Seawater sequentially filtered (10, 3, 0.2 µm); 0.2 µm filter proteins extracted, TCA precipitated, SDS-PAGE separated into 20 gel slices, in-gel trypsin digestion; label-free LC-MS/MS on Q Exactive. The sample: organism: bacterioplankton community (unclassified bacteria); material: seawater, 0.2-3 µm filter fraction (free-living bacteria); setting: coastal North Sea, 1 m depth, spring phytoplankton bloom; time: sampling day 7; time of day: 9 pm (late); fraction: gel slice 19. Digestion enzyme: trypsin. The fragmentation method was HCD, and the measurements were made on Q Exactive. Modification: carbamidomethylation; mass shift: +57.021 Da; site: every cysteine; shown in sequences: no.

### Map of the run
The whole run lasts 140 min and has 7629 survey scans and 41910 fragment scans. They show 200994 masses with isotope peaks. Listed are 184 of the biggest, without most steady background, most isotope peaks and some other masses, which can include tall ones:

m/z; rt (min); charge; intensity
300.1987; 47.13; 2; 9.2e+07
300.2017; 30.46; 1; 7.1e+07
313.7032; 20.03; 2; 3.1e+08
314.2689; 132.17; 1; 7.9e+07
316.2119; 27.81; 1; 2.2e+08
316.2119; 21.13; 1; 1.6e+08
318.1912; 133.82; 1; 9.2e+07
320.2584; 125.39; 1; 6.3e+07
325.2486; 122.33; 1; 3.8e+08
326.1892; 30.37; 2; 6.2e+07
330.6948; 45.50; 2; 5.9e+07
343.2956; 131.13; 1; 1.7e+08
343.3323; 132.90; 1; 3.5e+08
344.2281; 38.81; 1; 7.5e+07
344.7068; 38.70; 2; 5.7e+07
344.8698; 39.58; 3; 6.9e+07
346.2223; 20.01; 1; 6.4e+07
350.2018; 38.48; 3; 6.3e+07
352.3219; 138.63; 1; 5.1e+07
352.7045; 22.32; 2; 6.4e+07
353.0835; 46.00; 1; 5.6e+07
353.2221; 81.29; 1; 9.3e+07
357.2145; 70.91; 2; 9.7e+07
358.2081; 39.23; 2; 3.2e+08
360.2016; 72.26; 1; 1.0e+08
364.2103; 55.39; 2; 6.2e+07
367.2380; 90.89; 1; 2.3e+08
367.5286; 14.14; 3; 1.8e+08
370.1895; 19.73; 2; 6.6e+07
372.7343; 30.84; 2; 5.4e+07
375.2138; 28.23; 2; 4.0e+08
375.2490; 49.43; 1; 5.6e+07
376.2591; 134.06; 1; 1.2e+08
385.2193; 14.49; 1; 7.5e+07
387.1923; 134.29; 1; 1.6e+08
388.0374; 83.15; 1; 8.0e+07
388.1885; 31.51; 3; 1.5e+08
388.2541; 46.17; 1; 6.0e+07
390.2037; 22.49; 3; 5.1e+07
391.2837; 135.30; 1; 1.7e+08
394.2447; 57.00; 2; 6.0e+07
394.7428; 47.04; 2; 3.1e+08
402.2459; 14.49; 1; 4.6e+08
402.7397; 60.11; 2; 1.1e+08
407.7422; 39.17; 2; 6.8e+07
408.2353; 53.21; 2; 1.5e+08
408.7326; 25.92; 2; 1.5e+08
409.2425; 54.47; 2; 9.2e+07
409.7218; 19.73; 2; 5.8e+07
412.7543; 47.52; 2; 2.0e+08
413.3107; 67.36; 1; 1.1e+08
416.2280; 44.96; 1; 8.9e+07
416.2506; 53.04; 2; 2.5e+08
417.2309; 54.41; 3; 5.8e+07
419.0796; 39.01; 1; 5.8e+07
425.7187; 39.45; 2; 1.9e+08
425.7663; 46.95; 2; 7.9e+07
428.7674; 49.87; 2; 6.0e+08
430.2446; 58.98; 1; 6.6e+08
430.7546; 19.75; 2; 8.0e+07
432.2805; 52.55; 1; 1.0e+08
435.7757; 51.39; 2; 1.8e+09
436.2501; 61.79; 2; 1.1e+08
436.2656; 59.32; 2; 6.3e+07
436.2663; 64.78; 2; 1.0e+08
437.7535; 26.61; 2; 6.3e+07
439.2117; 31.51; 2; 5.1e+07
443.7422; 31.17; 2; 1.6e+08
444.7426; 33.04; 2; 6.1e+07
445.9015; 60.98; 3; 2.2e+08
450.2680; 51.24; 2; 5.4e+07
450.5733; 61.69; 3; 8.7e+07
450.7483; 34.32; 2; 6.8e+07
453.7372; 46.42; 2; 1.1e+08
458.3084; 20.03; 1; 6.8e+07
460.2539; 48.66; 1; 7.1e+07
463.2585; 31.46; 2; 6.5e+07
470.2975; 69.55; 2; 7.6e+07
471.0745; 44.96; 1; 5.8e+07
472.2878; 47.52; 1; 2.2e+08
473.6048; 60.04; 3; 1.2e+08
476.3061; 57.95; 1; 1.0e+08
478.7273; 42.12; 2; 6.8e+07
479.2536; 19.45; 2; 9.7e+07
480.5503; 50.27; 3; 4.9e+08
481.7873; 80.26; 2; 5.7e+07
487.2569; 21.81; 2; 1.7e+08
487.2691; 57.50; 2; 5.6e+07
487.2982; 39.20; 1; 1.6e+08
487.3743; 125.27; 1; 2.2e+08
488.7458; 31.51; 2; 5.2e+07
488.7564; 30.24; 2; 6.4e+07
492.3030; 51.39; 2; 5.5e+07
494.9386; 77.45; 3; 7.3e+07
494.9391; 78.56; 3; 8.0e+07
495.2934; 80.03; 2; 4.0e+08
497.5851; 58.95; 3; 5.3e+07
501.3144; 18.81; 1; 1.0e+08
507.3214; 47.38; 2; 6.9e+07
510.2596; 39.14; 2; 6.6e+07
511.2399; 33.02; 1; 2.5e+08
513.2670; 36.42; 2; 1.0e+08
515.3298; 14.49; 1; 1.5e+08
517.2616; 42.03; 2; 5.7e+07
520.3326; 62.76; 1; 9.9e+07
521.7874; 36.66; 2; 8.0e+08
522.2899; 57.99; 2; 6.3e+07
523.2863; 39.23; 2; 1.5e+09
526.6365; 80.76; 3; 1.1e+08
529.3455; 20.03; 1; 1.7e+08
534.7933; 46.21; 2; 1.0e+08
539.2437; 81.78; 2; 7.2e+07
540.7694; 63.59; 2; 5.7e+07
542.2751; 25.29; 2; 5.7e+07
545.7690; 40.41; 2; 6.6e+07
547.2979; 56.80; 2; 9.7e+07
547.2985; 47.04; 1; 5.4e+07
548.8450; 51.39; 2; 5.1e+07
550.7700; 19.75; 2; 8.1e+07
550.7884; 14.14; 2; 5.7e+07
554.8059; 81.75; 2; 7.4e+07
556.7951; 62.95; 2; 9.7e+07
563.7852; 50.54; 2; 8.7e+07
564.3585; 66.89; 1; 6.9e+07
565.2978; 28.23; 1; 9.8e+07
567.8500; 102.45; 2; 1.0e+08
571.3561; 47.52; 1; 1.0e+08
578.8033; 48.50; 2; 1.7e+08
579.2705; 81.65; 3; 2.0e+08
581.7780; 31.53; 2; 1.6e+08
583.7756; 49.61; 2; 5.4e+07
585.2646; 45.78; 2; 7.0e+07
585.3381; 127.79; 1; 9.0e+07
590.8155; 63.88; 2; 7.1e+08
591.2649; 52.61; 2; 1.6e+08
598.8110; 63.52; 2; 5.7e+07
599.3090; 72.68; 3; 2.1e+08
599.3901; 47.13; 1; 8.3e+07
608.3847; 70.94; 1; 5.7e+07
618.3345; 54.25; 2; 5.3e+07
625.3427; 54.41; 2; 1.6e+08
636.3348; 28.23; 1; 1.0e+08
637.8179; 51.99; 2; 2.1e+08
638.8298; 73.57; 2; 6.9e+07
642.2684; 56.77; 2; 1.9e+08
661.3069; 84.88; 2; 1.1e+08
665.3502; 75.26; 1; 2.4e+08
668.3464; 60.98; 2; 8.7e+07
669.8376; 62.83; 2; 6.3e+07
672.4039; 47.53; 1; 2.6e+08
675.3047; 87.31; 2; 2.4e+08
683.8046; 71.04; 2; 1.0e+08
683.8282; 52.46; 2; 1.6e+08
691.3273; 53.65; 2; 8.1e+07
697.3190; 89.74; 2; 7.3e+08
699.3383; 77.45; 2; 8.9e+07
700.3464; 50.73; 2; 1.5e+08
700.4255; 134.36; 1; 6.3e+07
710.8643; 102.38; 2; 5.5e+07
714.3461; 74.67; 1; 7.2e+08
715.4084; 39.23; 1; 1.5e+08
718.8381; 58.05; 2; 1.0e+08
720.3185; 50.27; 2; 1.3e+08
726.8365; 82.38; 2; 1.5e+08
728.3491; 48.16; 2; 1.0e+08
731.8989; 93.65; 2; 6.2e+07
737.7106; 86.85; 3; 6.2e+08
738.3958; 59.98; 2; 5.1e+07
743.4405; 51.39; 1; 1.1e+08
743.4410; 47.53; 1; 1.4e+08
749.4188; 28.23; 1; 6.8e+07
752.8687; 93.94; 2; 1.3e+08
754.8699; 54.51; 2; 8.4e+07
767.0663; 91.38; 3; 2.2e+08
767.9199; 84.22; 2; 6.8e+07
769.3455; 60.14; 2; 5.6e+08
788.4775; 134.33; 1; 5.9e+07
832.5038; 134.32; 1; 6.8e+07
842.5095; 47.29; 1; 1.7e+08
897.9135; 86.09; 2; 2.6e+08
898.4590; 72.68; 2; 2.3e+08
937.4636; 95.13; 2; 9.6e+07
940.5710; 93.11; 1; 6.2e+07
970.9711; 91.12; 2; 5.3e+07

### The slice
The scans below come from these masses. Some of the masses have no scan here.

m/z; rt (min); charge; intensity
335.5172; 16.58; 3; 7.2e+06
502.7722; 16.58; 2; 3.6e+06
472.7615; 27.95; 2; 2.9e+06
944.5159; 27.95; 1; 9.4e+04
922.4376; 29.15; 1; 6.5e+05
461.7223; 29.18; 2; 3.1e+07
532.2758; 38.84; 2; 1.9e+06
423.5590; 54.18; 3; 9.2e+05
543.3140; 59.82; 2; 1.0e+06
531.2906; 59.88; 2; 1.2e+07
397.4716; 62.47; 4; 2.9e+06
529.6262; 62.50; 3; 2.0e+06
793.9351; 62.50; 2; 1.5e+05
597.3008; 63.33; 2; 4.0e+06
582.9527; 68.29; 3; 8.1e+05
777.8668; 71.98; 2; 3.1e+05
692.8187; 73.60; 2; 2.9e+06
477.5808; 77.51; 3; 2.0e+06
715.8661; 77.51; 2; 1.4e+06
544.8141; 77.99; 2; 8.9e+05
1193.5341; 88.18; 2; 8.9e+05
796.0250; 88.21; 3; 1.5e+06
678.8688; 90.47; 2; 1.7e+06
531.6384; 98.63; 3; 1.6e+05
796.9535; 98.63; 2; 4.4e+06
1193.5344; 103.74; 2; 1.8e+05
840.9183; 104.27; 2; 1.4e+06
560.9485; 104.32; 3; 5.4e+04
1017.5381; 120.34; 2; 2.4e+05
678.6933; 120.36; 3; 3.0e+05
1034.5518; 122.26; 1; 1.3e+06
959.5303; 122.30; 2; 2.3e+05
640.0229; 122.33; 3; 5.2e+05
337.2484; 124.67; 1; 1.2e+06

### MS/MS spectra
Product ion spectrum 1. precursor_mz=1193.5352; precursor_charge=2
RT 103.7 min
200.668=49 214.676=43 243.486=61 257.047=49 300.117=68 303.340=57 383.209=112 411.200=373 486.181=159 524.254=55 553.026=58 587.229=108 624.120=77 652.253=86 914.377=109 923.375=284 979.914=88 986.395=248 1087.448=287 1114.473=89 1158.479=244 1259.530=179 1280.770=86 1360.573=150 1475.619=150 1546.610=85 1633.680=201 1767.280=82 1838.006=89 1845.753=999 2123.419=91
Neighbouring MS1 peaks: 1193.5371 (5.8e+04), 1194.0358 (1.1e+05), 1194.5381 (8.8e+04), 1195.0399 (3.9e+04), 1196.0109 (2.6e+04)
Ranked matches:
1. QWLIPDSADTTATSTNCAYDR	0.99
Ion assignments:
  1845.753 y17
  411.200 b3-NH3
  1087.448 y9
  923.375 y17^2+
  986.395 y8
  1158.479 y10
  1633.680 y15
  1259.530 y11
  486.181 internal PDSAD
  1360.573 y12
  1475.619 y13
  914.377 y17-H2O^2+
  587.229 internal PDSADT
  979.914 y18^2+
  300.117 internal PDS
  524.254 y4

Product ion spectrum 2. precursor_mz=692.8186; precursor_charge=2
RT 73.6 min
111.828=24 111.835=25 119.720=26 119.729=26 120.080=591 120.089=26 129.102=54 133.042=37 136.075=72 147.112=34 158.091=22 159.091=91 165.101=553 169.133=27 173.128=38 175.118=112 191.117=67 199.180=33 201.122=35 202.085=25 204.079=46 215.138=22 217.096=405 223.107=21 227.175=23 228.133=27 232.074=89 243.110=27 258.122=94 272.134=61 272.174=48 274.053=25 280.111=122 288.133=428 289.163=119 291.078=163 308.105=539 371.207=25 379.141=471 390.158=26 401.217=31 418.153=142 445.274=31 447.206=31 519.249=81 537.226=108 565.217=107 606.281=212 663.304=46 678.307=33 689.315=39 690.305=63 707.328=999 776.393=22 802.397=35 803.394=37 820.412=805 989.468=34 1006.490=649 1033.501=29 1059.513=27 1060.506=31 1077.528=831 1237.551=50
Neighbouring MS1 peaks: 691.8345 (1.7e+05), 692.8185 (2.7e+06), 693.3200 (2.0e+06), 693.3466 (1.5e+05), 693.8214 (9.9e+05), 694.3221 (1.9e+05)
Ranked matches:
1. FCAWITSTENR	0.99
Ion assignments:
  707.328 y6
  1077.528 y9
  820.412 y7
  1006.490 y8
  120.080 immonium F
  308.105 b2
  379.141 b3
  606.281 y5
  418.153 internal CAW
  280.111 a2
  289.163 y2
  175.118 y1
  537.226 a4
  565.217 b4
  258.122 internal AW
  159.091 immonium W
  232.074 internal CA
  519.249 y4
  690.305 y6-NH3
  272.134 y2-NH3
  1237.551 y10
  204.079 internal CA-CO
  689.315 y6-H2O
  133.042 immonium C(cam)
  802.397 y7-H2O
  989.468 y8-NH3
  678.307 b5
  1060.506 y9-NH3
  401.217 internal WIT
  1059.513 y9-H2O
  371.207 internal AWI
  158.091 y1-NH3
  215.138 internal IT

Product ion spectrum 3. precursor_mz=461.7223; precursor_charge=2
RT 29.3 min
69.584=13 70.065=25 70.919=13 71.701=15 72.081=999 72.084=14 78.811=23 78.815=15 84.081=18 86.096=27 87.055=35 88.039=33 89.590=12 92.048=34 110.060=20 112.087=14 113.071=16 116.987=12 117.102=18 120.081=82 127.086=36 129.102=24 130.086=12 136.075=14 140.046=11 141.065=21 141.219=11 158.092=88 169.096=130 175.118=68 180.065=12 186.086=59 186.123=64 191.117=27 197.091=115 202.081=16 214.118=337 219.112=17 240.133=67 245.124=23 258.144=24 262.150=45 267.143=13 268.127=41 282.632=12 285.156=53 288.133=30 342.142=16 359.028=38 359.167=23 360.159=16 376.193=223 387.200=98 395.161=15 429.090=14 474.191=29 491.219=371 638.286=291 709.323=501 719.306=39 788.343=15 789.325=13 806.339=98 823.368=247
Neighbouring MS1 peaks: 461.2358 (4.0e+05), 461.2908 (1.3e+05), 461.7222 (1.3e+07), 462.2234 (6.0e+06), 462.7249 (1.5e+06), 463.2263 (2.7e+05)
Ranked matches:
1. VNAFDNSR	0.99
Ion assignments:
  72.081 immonium V
  709.323 y6
  491.219 y4
  214.118 b2
  638.286 y5
  823.368 y7
  376.193 y3
  197.091 b2-NH3
  806.339 y7-NH3
  158.092 y1-NH3
  120.081 immonium F
  175.118 y1
  186.123 a2
  186.086 internal NA
  285.156 b3
  262.150 y2
  268.127 b3-NH3
  87.055 immonium N
  88.039 immonium D
  474.191 y4-NH3
  191.117 internal AF-CO
  359.167 y3-NH3
  245.124 y2-NH3
  219.112 internal AF
  202.081 internal NS
  112.087 immonium R-NH3
  267.143 b3-H2O

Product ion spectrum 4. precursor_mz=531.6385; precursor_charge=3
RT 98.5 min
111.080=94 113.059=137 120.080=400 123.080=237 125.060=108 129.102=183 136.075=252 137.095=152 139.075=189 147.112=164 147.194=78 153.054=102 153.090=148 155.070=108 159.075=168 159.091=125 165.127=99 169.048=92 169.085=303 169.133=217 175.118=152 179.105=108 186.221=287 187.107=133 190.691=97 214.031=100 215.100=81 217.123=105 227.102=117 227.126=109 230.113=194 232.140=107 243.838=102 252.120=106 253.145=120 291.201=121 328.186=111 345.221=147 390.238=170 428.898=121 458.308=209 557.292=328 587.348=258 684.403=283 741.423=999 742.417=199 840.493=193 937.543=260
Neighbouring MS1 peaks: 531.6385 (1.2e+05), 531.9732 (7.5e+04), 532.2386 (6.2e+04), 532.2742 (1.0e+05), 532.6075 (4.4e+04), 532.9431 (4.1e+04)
Ranked matches:
1. TGAIVDVPVGPELLGR	0.99
Ion assignments:
  741.423 y7
  557.292 b6
  684.403 y6
  937.543 y9
  587.348 y5
  458.308 y4
  230.113 b3
  840.493 y8
  159.075 b2
  175.118 y1
  345.221 y3
  328.186 internal IVD
  232.140 y2

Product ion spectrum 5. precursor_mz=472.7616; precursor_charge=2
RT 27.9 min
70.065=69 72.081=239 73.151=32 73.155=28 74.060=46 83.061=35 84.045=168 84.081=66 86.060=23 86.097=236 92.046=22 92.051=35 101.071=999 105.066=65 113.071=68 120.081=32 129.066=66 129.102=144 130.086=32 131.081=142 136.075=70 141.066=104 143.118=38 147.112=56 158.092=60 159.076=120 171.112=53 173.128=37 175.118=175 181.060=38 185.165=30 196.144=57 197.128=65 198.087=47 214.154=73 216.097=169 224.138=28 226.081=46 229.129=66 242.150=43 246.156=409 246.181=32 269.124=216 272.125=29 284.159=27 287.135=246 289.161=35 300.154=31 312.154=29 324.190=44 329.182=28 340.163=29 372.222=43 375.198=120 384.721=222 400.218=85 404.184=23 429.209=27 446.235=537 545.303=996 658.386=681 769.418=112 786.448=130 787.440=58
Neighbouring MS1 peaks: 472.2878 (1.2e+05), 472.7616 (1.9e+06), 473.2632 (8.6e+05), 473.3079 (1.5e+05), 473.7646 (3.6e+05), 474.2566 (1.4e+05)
Ranked matches:
1. ASQIVAEAR	0.99
Ion assignments:
  101.071 immonium Q
  545.303 y5
  658.386 y6
  446.235 y4
  246.156 y2
  287.135 b3
  72.081 immonium V
  86.097 immonium L/I
  384.721 y7-H2O^2+
  269.124 b3-H2O
  175.118 y1
  216.097 internal SQ
  84.045 immonium E-H2O
  131.081 a2
  786.448 y7
  159.076 b2
  375.198 y3
  769.418 y7-NH3
  141.066 b2-H2O
  400.218 b4
  214.154 internal QI-CO
  229.129 y2-NH3
  158.092 y1-NH3
  171.112 internal VA
  198.087 internal SQ-H2O
  372.222 a4
  242.150 internal QI
  143.118 internal VA-CO
  300.154 internal VAE
  272.125 internal AEA
  329.182 internal SQI
  429.209 y4-NH3

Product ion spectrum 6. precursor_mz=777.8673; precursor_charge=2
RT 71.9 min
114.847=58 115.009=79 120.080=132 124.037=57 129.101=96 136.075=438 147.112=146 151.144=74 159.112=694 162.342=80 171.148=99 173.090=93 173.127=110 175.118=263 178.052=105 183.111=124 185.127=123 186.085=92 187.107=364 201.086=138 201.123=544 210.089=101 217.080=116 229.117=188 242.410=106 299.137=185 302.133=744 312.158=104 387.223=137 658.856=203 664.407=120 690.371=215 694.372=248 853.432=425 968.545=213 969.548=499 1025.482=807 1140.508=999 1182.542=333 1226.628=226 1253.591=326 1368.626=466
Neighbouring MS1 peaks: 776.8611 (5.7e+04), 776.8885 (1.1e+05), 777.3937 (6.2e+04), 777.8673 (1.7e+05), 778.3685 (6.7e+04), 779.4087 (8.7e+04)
Ranked matches:
1. SVDIDGDYTETLAR	0.99
Ion assignments:
  1140.508 y10
  1025.482 y9
  302.133 b3
  159.112 a2
  201.123 internal DI-CO
  1368.626 y12
  136.075 immonium Y
  853.432 y7
  187.107 b2
  1253.591 y11
  175.118 y1
  690.371 y6
  229.117 internal DI
  185.127 internal LA

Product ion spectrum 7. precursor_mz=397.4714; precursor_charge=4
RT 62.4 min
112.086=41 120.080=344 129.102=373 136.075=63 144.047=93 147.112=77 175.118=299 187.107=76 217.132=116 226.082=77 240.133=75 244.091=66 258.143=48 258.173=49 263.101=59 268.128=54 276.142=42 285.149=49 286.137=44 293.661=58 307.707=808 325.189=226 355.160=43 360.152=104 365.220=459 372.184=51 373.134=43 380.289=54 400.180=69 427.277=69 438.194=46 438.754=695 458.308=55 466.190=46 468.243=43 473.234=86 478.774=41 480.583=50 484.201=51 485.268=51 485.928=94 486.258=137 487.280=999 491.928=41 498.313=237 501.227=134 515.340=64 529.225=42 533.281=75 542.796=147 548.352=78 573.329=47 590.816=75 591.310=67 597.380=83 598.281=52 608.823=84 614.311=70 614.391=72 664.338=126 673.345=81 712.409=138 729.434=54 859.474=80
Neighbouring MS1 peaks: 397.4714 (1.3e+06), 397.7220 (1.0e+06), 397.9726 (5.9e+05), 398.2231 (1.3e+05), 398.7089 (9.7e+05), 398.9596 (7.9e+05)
Ranked matches:
1. LKENEPFDVALRR	0.99
Ion assignments:
  487.280 y8^2+
  307.707 y5^2+
  438.754 y7^2+
  365.220 y6^2+
  120.080 immonium F
  175.118 y1
  498.313 y4-NH3
  325.189 y8^3+
  542.796 y9-H2O^2+
  712.409 y6-NH3
  501.227 internal KENE
  664.338 y11-H2O^2+
  360.152 internal PFD
  608.823 y10^2+
  597.380 y5-NH3
  673.345 y11^2+
  859.474 y7-NH3
  226.082 internal EN-H2O
  240.133 internal KE-H2O
  614.311 b5
  427.277 y3-NH3
  244.091 internal EN
  515.340 y4
  263.101 internal FD
  729.434 y6
  372.184 internal KEN
  485.268 b4
  258.173 y4^2+
  258.143 internal KE
  286.137 internal DVA
  468.243 b4-NH3
  373.134 internal ENE
  491.928 y12^3+
  112.086 immonium R-NH3

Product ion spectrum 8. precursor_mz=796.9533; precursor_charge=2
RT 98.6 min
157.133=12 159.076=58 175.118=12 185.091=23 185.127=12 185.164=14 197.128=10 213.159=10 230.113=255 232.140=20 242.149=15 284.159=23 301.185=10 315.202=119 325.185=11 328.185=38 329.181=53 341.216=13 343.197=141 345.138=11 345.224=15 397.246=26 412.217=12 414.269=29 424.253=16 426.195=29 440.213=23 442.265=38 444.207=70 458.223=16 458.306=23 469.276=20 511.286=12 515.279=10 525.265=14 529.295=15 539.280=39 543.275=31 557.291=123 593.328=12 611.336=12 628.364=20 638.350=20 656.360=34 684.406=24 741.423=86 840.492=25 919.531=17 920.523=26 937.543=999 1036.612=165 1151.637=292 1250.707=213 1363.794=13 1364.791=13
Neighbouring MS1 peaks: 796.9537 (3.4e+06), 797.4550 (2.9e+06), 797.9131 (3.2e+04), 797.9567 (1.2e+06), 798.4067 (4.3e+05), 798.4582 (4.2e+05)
Same neutral mass as scan 4, in a different charge state and at about the same time. Recurring here: scan 4's y1, y2, y3, y4, y6, y7, y8 and y9.
Ranked matches:
1. TGAIVDVPVGPELLGR	0.99
Ion assignments:
  937.543 y9
  1151.637 y11
  230.113 b3
  1250.707 y12
  1036.612 y10
  343.197 b4
  557.291 b6
  315.202 a4
  741.423 y7
  159.076 b2
  539.280 b6-H2O
  328.185 internal IVD
  442.265 b5
  656.360 b7
  414.269 a5
  920.523 y9-NH3
  840.492 y8
  684.406 y6
  458.306 y4
  628.364 a7
  232.140 y2
  638.350 b7-H2O
  469.276 y9^2+
  919.531 y9-H2O
  424.253 b5-H2O
  529.295 a6
  345.224 y3
  242.149 internal GAI
  185.164 internal IV-CO
  1364.791 y13 M+1
  1363.794 y13
  341.216 internal GAIV
  593.328 internal PVGPEL
  175.118 y1
  185.127 internal AI
  157.133 internal AI-CO
  325.185 b4-H2O
  213.159 internal IV
  197.128 internal VP

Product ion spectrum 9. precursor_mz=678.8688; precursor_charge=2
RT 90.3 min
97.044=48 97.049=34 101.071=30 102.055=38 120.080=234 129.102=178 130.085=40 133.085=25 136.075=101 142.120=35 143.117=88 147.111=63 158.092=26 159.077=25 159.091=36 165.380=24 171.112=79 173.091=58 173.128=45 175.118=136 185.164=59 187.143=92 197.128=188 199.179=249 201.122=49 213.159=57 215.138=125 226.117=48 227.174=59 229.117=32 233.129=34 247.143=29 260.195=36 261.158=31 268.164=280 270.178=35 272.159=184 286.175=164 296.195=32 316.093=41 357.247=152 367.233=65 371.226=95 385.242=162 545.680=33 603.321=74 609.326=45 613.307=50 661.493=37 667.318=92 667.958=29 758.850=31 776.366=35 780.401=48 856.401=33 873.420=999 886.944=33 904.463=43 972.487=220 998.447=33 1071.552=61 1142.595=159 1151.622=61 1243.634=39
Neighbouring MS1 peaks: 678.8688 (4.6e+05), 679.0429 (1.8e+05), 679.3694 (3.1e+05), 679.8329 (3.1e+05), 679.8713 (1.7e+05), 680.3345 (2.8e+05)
Ranked matches:
1. ITAVVPYFGYAR	0.99
Ion assignments:
  873.420 y7
  268.164 b3-H2O
  120.080 immonium F
  972.487 y8
  197.128 b2-H2O
  272.159 internal TAV
  286.175 b3
  385.242 b4
  1142.595 y10
  357.247 a4
  175.118 y1
  215.138 b2
  136.075 immonium Y
  371.226 internal TAVV
  187.143 a2
  143.117 internal AV-CO
  171.112 internal AV
  367.233 b4-H2O
  1071.552 y9
  173.091 internal TA
  613.307 y5
  1243.634 y11
  776.366 y6
  270.178 internal AVV
  856.401 y7-NH3
  296.195 internal VVP
  158.092 y1-NH3

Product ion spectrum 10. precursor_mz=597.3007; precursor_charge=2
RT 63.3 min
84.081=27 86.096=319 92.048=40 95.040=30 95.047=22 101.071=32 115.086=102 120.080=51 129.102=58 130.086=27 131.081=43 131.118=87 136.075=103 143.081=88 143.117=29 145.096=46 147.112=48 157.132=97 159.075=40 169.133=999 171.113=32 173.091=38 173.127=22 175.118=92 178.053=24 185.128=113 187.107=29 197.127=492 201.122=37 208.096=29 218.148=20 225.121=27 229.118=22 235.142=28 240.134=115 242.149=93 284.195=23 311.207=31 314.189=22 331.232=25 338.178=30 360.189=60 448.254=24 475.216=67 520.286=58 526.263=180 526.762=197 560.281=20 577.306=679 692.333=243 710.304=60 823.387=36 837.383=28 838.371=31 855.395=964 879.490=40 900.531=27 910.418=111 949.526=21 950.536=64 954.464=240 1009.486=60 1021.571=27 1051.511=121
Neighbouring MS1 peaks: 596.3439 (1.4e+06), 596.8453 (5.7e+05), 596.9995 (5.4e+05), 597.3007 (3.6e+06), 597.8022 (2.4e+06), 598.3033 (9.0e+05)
Ranked matches:
1. AAPVYDGPSFR[Methyl]	0.30
Ion assignments:
  169.133 internal PV-CO
  855.395 y7
  577.306 y5
  197.127 internal PV
  692.333 y6
  954.464 y8
  526.762 y9^2+ M+1
  526.263 y9^2+
  1051.511 y9
  240.134 b3
  136.075 immonium Y
  115.086 a2
  143.081 b2
  475.216 internal PVYD
  360.189 internal PVY
  520.286 y4
  120.080 immonium F
  838.371 y7-NH3
  837.383 y7-H2O
  560.281 y5-NH3

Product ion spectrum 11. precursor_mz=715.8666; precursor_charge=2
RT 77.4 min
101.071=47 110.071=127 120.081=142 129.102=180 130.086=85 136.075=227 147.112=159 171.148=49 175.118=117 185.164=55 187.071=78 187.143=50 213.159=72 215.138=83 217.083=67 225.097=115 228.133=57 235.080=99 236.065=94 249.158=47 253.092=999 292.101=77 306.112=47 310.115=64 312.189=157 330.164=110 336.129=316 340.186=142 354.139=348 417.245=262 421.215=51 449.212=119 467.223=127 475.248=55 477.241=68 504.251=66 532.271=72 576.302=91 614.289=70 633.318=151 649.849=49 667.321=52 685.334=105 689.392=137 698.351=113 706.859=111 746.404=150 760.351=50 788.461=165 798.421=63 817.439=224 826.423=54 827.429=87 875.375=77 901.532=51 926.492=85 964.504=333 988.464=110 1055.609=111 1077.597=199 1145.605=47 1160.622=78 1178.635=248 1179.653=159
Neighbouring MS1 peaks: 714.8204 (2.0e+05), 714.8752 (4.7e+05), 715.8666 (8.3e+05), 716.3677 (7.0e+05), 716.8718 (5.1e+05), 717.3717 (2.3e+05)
Ranked matches:
1. DHTLFALSDGKVQ	0.99
Ion assignments:
  253.092 b2
  354.139 b3
  964.504 y9
  336.129 b3-H2O
  1178.635 y11
  817.439 y8
  1077.597 y10
  633.318 y6
  746.404 y7
  120.081 immonium F
  467.223 b4
  110.071 immonium H
  449.212 b4-H2O
  225.097 a2
  706.859 precursor-H2O^2+
  685.334 b6
  235.080 b2-H2O
  215.138 internal TL
  1160.622 y11-H2O
  614.289 b5
  798.421 b7
  228.133 y2-H2O
  667.321 b6-H2O
  187.143 internal TL-CO
  649.849 y12-NH3^2+
  101.071 immonium Q

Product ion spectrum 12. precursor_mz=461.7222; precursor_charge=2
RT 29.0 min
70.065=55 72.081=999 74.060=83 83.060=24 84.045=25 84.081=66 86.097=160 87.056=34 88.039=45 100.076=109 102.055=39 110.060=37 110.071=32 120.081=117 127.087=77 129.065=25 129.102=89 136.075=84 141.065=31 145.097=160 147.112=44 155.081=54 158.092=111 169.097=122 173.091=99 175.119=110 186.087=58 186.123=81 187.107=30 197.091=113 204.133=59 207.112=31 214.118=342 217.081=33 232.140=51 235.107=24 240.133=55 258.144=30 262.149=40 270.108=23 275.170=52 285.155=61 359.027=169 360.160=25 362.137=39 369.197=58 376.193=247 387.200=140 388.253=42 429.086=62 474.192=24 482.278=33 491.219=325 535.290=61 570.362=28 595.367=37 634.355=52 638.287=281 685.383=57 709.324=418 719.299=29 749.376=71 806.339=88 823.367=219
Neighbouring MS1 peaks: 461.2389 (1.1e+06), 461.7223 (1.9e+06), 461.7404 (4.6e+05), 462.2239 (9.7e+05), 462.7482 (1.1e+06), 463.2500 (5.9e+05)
The same precursor as scan 3 and at about the same time. Shared peaks include that scan's b3, y1, y2, y3, y4, y5, y6 and y7.
Ranked matches:
1. VNAFDNSR	0.99
Ion assignments:
  72.081 immonium V
  709.324 y6
  214.118 b2
  491.219 y4
  638.287 y5
  376.193 y3
  823.367 y7
  120.081 immonium F
  197.091 b2-NH3
  158.092 y1-NH3
  175.119 y1
  806.339 y7-NH3
  186.123 a2
  285.155 b3
  186.087 internal NA
  88.039 immonium D
  262.149 y2
  87.056 immonium N
  474.192 y4-NH3

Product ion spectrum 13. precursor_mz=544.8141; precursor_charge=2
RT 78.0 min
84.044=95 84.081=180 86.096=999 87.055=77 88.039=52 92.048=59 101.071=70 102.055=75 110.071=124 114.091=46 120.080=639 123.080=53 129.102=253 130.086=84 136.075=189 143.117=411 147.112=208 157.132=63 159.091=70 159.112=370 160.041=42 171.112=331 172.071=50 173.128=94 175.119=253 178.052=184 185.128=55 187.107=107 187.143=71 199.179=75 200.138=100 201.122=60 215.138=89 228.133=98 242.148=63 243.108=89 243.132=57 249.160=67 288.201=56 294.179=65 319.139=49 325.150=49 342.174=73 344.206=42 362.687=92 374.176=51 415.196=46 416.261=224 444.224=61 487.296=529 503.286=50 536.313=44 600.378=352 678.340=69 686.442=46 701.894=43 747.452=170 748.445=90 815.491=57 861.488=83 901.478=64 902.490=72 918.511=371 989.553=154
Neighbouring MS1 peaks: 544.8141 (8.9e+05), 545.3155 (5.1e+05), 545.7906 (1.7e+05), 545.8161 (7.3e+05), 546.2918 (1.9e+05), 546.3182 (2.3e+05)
Ranked matches:
1. LGGNFLQALR	0.98
Ion assignments:
  86.096 immonium L/I
  120.080 immonium F
  487.296 y4
  143.117 a2
  918.511 y8
  600.378 y5
  171.112 b2
  175.119 y1
  747.452 y6
  200.138 a3
  228.133 b3
  84.044 immonium Q-NH3
  861.488 y7
  87.055 immonium N
  342.174 b4
  101.071 immonium Q
  901.478 y8-NH3
  242.148 internal LQ
  157.132 internal AL-CO
  288.201 y2
  185.128 internal AL
  172.071 internal GN
  319.139 internal GNF
  325.150 b4-NH3

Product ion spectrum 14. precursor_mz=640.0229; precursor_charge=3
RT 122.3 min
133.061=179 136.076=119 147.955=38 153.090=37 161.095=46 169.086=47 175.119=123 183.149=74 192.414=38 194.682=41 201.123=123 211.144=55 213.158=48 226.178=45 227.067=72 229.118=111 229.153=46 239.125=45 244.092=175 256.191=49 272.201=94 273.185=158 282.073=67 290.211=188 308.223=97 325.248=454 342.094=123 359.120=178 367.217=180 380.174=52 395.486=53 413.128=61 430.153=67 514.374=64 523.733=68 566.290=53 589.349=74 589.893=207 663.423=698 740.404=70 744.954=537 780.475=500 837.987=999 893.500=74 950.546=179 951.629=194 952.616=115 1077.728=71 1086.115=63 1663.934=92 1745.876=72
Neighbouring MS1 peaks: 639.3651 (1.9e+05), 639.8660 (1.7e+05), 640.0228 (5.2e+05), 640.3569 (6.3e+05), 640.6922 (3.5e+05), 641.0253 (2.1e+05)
Ranked matches:
1. DQDAYFARPVLQLILR	0.99
Ion assignments:
  837.987 y14^2+
  663.423 y11^2+
  744.954 y12^2+
  780.475 y13^2+
  589.893 y10^2+
  951.629 y8
  359.120 b3
  244.092 b2
  342.094 b3-NH3
  175.119 y1
  136.076 immonium Y
  893.500 y15-NH3^2+
  227.067 b2-NH3
  523.733 b9-H2O^2+
  430.153 b4
  514.374 y4
  413.128 b4-NH3
  213.158 internal VL

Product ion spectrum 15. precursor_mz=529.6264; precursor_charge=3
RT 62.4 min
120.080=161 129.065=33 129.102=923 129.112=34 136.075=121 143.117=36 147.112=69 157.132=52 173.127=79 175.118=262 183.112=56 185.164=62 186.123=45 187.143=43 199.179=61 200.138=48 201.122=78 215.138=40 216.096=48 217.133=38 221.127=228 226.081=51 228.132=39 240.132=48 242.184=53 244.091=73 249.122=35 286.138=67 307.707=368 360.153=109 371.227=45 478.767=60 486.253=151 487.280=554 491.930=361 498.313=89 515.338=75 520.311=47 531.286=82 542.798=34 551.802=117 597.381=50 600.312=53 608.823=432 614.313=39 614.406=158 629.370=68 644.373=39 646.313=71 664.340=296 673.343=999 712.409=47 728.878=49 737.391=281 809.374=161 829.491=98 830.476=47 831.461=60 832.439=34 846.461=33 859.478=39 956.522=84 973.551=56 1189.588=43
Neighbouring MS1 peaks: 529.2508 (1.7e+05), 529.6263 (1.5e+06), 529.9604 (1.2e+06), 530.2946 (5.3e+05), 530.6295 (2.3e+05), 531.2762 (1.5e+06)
The same neutral mass as scan 7, in a different charge state and at about the same time. Recurring here: scan 7's b5, y1, y4, y5^2+, y8^2+, y10^2+, y11^2+ and y12^3+.
Ranked matches:
1. LKENEPFDVALRR	0.99
Ion assignments:
  673.343 y11^2+
  487.280 y8^2+
  608.823 y10^2+
  307.707 y5^2+
  491.930 y12^3+
  664.340 y11-H2O^2+
  737.391 y12^2+
  175.118 y1
  120.080 immonium F
  614.406 y5
  551.802 y9^2+
  360.153 internal PFD
  498.313 y4-NH3
  956.522 y8-NH3
  515.338 y4
  244.091 internal EN
  286.138 internal DVA
  478.767 y8-NH3^2+
  973.551 y8
  242.184 b2
  600.312 y10-NH3^2+
  226.081 internal EN-H2O
  597.381 y5-NH3
  728.878 y12-NH3^2+
  216.096 internal EN-CO
  712.409 y6-NH3
  371.227 b3
  614.313 b5
  859.478 y7-NH3
  542.798 y9-H2O^2+
  129.112 immonium R

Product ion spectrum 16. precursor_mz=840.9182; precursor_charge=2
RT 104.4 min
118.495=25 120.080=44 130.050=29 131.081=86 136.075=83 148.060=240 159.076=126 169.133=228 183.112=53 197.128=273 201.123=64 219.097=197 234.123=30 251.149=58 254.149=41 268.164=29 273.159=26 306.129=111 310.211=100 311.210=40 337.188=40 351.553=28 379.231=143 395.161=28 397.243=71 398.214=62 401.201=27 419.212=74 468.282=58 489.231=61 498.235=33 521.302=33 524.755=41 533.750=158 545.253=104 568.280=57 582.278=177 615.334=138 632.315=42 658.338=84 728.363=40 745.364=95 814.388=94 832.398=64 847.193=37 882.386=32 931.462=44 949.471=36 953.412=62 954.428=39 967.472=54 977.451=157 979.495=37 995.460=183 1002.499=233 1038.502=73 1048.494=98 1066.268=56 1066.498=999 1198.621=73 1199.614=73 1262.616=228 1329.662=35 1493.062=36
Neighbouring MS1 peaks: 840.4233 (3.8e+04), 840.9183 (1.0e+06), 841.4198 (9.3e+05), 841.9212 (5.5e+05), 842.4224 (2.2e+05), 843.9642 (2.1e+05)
Ranked matches:
1. IHFM[Oxidation]LSSYAPVISAE	0.99
Ion assignments:
  1066.498 b9
  197.128 internal PV
  148.060 y1
  1002.499 b9-CH4SO
  169.133 internal PV-CO
  1262.616 b11
  219.097 y2
  995.460 b8
  582.278 b10^2+
  533.750 b9^2+
  977.451 b8-H2O
  615.334 y6
  159.076 internal SA
  306.129 y3
  545.253 b4
  310.211 internal PVI
  1048.494 b9-H2O
  745.364 b6
  814.388 b7-H2O
  131.081 internal SA-CO
  658.338 b5
  136.075 immonium Y
  419.212 y4
  1199.614 b11-CH4SO M+1
  1198.621 b11-CH4SO
  1038.502 a9
  397.243 internal PVIS
  201.123 internal LS
  832.398 b7
  398.214 b3
  489.231 b8-H2O^2+
  468.282 internal PVISA
  251.149 b2
  967.472 a8
  183.112 internal LS-H2O
  931.462 b8-CH4SO
  120.080 immonium F
  498.235 b8^2+
  130.050 y1-H2O
  268.164 internal APV
  401.201 y4-H2O

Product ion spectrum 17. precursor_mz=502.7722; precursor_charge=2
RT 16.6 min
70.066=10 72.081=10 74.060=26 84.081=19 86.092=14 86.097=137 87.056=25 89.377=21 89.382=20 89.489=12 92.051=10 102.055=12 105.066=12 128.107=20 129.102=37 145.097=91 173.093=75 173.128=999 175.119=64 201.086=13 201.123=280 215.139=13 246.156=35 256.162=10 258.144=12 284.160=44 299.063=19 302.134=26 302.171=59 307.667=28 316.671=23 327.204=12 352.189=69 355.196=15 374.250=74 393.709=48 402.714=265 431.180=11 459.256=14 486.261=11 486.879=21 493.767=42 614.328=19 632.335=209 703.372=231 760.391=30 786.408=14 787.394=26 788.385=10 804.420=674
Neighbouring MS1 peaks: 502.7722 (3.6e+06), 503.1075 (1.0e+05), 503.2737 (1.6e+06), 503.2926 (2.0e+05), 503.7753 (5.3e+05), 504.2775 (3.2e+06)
Ranked matches:
1. SITAEEKAR	0.99
Ion assignments:
  173.128 a2
  804.420 y7
  201.123 b2
  402.714 y7^2+
  703.372 y6
  632.335 y5
  86.097 immonium L/I
  145.097 internal TA-CO
  173.093 internal TA
  374.250 y3
  352.189 y6^2+
  175.119 y1
  302.171 b3
  393.709 y7-H2O^2+
  284.160 b3-H2O
  493.767 precursor-H2O^2+
  246.156 y2
  307.667 y5-H2O^2+
  74.060 immonium T
  302.134 internal TAE
  787.394 y7-NH3
  316.671 y5^2+
  84.081 immonium K-NH3
  614.328 y5-H2O
  355.196 b4-H2O
  786.408 y7-H2O
  459.256 y8^2+
  201.086 internal AE
  215.139 internal IT
  102.055 immonium E
  258.144 internal EK
  431.180 internal TAEE

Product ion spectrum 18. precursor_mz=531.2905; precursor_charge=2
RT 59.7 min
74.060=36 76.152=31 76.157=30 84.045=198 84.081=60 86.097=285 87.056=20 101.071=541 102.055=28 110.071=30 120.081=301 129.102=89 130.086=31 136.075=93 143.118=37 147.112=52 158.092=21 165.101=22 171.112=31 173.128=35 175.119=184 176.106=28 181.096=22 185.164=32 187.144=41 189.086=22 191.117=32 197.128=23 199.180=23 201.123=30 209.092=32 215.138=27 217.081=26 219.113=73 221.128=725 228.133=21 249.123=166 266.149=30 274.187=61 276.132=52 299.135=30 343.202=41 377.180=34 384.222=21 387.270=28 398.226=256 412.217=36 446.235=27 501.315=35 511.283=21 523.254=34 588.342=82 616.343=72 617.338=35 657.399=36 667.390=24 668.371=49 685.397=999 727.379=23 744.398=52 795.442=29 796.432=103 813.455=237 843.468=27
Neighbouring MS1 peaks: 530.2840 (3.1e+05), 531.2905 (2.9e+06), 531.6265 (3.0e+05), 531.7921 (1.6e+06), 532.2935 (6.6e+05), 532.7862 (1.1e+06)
Ranked matches:
1. TFQPSNLVR	0.99
Ion assignments:
  685.397 y6
  221.128 a2
  101.071 immonium Q
  120.081 immonium F
  86.097 immonium L/I
  398.226 y7-H2O^2+
  813.455 y7
  84.045 immonium Q-NH3
  175.119 y1
  249.123 b2
  796.432 y7-NH3
  588.342 y5
  274.187 y2
  276.132 internal FQ
  668.371 y6-NH3
  343.202 y6^2+
  412.217 internal PSNL
  74.060 a1
  501.315 y4
  377.180 b3
  299.135 internal PSN
  795.442 y7-H2O
  387.270 y3
  667.390 y6-H2O
  228.133 internal NL
  158.092 y1-NH3
  511.283 internal PSNLV
  87.056 immonium N

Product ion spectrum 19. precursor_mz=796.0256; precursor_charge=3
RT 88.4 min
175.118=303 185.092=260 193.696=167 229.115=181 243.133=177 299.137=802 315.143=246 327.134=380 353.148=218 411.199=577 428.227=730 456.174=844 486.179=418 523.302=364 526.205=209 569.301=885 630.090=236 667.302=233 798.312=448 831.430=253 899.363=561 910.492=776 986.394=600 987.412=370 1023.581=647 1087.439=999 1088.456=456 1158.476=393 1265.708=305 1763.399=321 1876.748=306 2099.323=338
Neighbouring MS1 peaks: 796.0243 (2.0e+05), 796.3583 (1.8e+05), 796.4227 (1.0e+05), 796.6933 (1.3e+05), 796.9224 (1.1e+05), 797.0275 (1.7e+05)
Same neutral mass as scan 1, in a different charge state, but 15 min earlier. Shared peaks include scan 1's y8, y9 and y10.
Ranked matches:
1. QWLIPDSADTTATSTNCAYDR	0.90
Ion assignments:
  1087.439 y9
  428.227 b3
  986.394 y8
  411.199 b3-NH3
  899.363 y7
  798.312 y6
  486.179 internal PDSAD
  1158.476 y10
  523.302 b4-H2O
  175.118 y1
  315.143 b2

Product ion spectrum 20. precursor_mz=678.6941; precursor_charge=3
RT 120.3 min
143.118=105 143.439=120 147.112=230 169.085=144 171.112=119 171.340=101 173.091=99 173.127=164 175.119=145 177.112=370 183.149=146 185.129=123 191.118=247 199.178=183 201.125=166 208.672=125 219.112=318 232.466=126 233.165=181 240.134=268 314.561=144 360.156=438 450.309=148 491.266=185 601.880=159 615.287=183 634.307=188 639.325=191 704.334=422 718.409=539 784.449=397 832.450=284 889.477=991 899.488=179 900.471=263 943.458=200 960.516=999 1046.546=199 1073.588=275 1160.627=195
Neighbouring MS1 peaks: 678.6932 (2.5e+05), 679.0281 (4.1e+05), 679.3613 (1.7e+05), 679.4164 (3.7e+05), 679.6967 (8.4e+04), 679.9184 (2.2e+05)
Ranked matches:
1. FAAGSAAGALGSLAGNPFDVLK	0.90
Ion assignments:
  960.516 y9
  889.477 y8
  718.409 y6
  360.156 internal PFD
  704.334 b9
  219.112 b2
  832.450 y7
  1073.588 y10
  191.118 a2
  147.112 y1
  943.458 b12-H2O
  1160.627 y11
  615.287 b8-H2O
  899.488 y20-H2O^2+
  201.125 internal SL
  173.127 internal SL-CO
  185.129 internal AL
  171.112 internal LG
  143.118 internal LG-CO

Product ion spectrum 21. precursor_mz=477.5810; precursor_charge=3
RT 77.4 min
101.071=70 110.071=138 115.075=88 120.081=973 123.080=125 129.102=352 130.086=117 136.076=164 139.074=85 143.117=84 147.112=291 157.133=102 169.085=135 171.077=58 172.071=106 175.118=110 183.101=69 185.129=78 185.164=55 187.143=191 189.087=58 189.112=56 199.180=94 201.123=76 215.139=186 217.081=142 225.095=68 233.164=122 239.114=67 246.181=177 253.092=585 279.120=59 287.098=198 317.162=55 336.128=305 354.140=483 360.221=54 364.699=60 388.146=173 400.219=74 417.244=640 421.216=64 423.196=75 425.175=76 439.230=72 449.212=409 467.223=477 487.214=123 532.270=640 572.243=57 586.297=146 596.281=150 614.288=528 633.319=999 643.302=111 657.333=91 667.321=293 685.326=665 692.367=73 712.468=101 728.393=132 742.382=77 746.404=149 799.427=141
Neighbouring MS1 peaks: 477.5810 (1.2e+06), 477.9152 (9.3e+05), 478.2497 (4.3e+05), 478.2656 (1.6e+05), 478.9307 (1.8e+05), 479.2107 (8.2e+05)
The same neutral mass as scan 11, in a different charge state and at about the same time. The peaks in common include that scan's b2, b3, b4, b5, b6, y6 and y7.
Ranked matches:
1. DHTLFALSDGKVQ	0.99
Ion assignments:
  633.319 y6
  120.081 immonium F
  685.326 b6
  253.092 b2
  614.288 b5
  354.140 b3
  467.223 b4
  449.212 b4-H2O
  336.128 b3-H2O
  667.321 b6-H2O
  187.143 internal TL-CO
  215.139 internal TL
  596.281 b5-H2O
  746.404 y7
  586.297 a5
  799.427 y8-H2O
  110.071 immonium H
  728.393 y7-H2O
  157.133 internal AL-CO
  657.333 a6
  185.129 internal AL
  201.123 internal LS
  400.219 y8-H2O^2+
  439.230 a4
  101.071 immonium Q
  225.095 a2
  239.114 internal HT
  364.699 y7-H2O^2+
  317.162 y6^2+

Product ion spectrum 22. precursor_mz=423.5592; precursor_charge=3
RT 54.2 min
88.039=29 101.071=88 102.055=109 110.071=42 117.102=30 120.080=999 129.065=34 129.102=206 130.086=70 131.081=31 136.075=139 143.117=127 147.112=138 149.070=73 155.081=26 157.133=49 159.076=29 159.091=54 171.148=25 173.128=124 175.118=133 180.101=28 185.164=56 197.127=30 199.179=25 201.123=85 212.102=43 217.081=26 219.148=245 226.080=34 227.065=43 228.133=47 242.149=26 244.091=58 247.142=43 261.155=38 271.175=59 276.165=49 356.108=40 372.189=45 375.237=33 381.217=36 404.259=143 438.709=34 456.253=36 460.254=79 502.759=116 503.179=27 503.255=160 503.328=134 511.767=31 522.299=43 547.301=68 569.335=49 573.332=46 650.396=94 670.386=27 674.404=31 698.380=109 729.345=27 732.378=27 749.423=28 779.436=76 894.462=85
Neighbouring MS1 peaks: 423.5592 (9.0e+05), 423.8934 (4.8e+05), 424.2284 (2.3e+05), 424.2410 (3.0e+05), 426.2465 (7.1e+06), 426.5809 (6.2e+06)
Ranked matches:
1. FVQDEFVTRK	0.99
Ion assignments:
  120.080 immonium F
  219.148 a2
  129.102 y1-H2O
  503.255 y8-NH3^2+
  404.259 y3
  147.112 y1
  503.328 y4
  173.128 internal VT-CO
  502.759 y8-H2O^2+
  102.055 immonium E
  650.396 y5
  101.071 immonium Q
  201.123 internal VT
  894.462 y7
  779.436 y6
  130.086 y1-NH3
  244.091 internal QD
  228.133 internal VQ
  247.142 b2
  381.217 y6-H2O^2+
  511.767 y8^2+
  88.039 immonium D

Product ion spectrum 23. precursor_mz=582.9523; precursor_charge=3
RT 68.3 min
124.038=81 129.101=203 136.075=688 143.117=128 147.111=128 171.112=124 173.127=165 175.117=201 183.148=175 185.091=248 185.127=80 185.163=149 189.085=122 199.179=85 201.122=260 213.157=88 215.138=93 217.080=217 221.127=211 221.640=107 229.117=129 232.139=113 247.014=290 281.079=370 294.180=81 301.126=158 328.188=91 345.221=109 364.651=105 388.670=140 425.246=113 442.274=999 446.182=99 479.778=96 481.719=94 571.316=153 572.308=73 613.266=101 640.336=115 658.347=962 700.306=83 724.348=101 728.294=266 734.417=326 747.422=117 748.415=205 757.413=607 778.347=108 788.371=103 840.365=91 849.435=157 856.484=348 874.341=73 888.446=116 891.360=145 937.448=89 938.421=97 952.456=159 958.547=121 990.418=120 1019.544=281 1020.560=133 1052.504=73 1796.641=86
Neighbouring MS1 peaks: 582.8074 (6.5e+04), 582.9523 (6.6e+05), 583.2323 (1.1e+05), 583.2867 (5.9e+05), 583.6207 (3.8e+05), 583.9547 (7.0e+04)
Ranked matches:
1. DPNTYHYVVSEPLGR	0.99
Ion assignments:
  442.274 y4
  658.347 y6
  136.075 immonium Y
  757.413 y7
  856.484 y8
  1019.544 y9
  728.294 b6
  185.091 a2
  217.080 internal SE
  175.117 y1
  301.126 internal YH
  571.316 y5
  891.360 b7
  143.117 internal LG-CO
  171.112 internal LG
  189.085 internal SE-CO
  990.418 b8
  640.336 y6-H2O
  425.246 y4-NH3
  232.139 y2
  345.221 y3
  778.347 b14-NH3^2+
  221.640 y4^2+
  364.651 b6^2+
  613.266 internal PNTYH
  446.182 b7^2+

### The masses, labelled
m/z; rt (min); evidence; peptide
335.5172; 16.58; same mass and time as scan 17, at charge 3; SITAEEKAR
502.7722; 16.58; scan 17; SITAEEKAR
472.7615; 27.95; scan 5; ASQIVAEAR
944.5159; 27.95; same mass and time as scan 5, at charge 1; ASQIVAEAR
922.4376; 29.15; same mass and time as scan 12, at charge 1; VNAFDNSR
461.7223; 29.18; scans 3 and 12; VNAFDNSR
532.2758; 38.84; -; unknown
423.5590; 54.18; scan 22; FVQDEFVTRK
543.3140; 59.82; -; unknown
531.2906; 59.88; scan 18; TFQPSNLVR
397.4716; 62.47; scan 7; LKENEPFDVALRR
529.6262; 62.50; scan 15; LKENEPFDVALRR
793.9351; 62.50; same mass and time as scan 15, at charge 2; LKENEPFDVALRR
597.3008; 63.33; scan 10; AAPVYDGPSFR[Methyl] (only a guess)
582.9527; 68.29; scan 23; DPNTYHYVVSEPLGR
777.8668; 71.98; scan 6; SVDIDGDYTETLAR
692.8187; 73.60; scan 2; FCAWITSTENR
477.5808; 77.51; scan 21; DHTLFALSDGKVQ
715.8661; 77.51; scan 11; DHTLFALSDGKVQ
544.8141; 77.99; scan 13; LGGNFLQALR
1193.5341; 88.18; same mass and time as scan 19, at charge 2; QWLIPDSADTTATSTNCAYDR
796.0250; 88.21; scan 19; QWLIPDSADTTATSTNCAYDR
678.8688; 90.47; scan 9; ITAVVPYFGYAR
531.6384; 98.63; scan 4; TGAIVDVPVGPELLGR
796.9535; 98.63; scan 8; TGAIVDVPVGPELLGR
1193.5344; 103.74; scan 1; QWLIPDSADTTATSTNCAYDR
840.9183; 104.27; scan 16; IHFM[Oxidation]LSSYAPVISAE
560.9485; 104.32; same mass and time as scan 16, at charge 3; IHFM[Oxidation]LSSYAPVISAE
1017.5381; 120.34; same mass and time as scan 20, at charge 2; FAAGSAAGALGSLAGNPFDVLK
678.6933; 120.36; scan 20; FAAGSAAGALGSLAGNPFDVLK
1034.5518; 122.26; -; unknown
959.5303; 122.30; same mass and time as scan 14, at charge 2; DQDAYFARPVLQLILR
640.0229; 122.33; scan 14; DQDAYFARPVLQLILR
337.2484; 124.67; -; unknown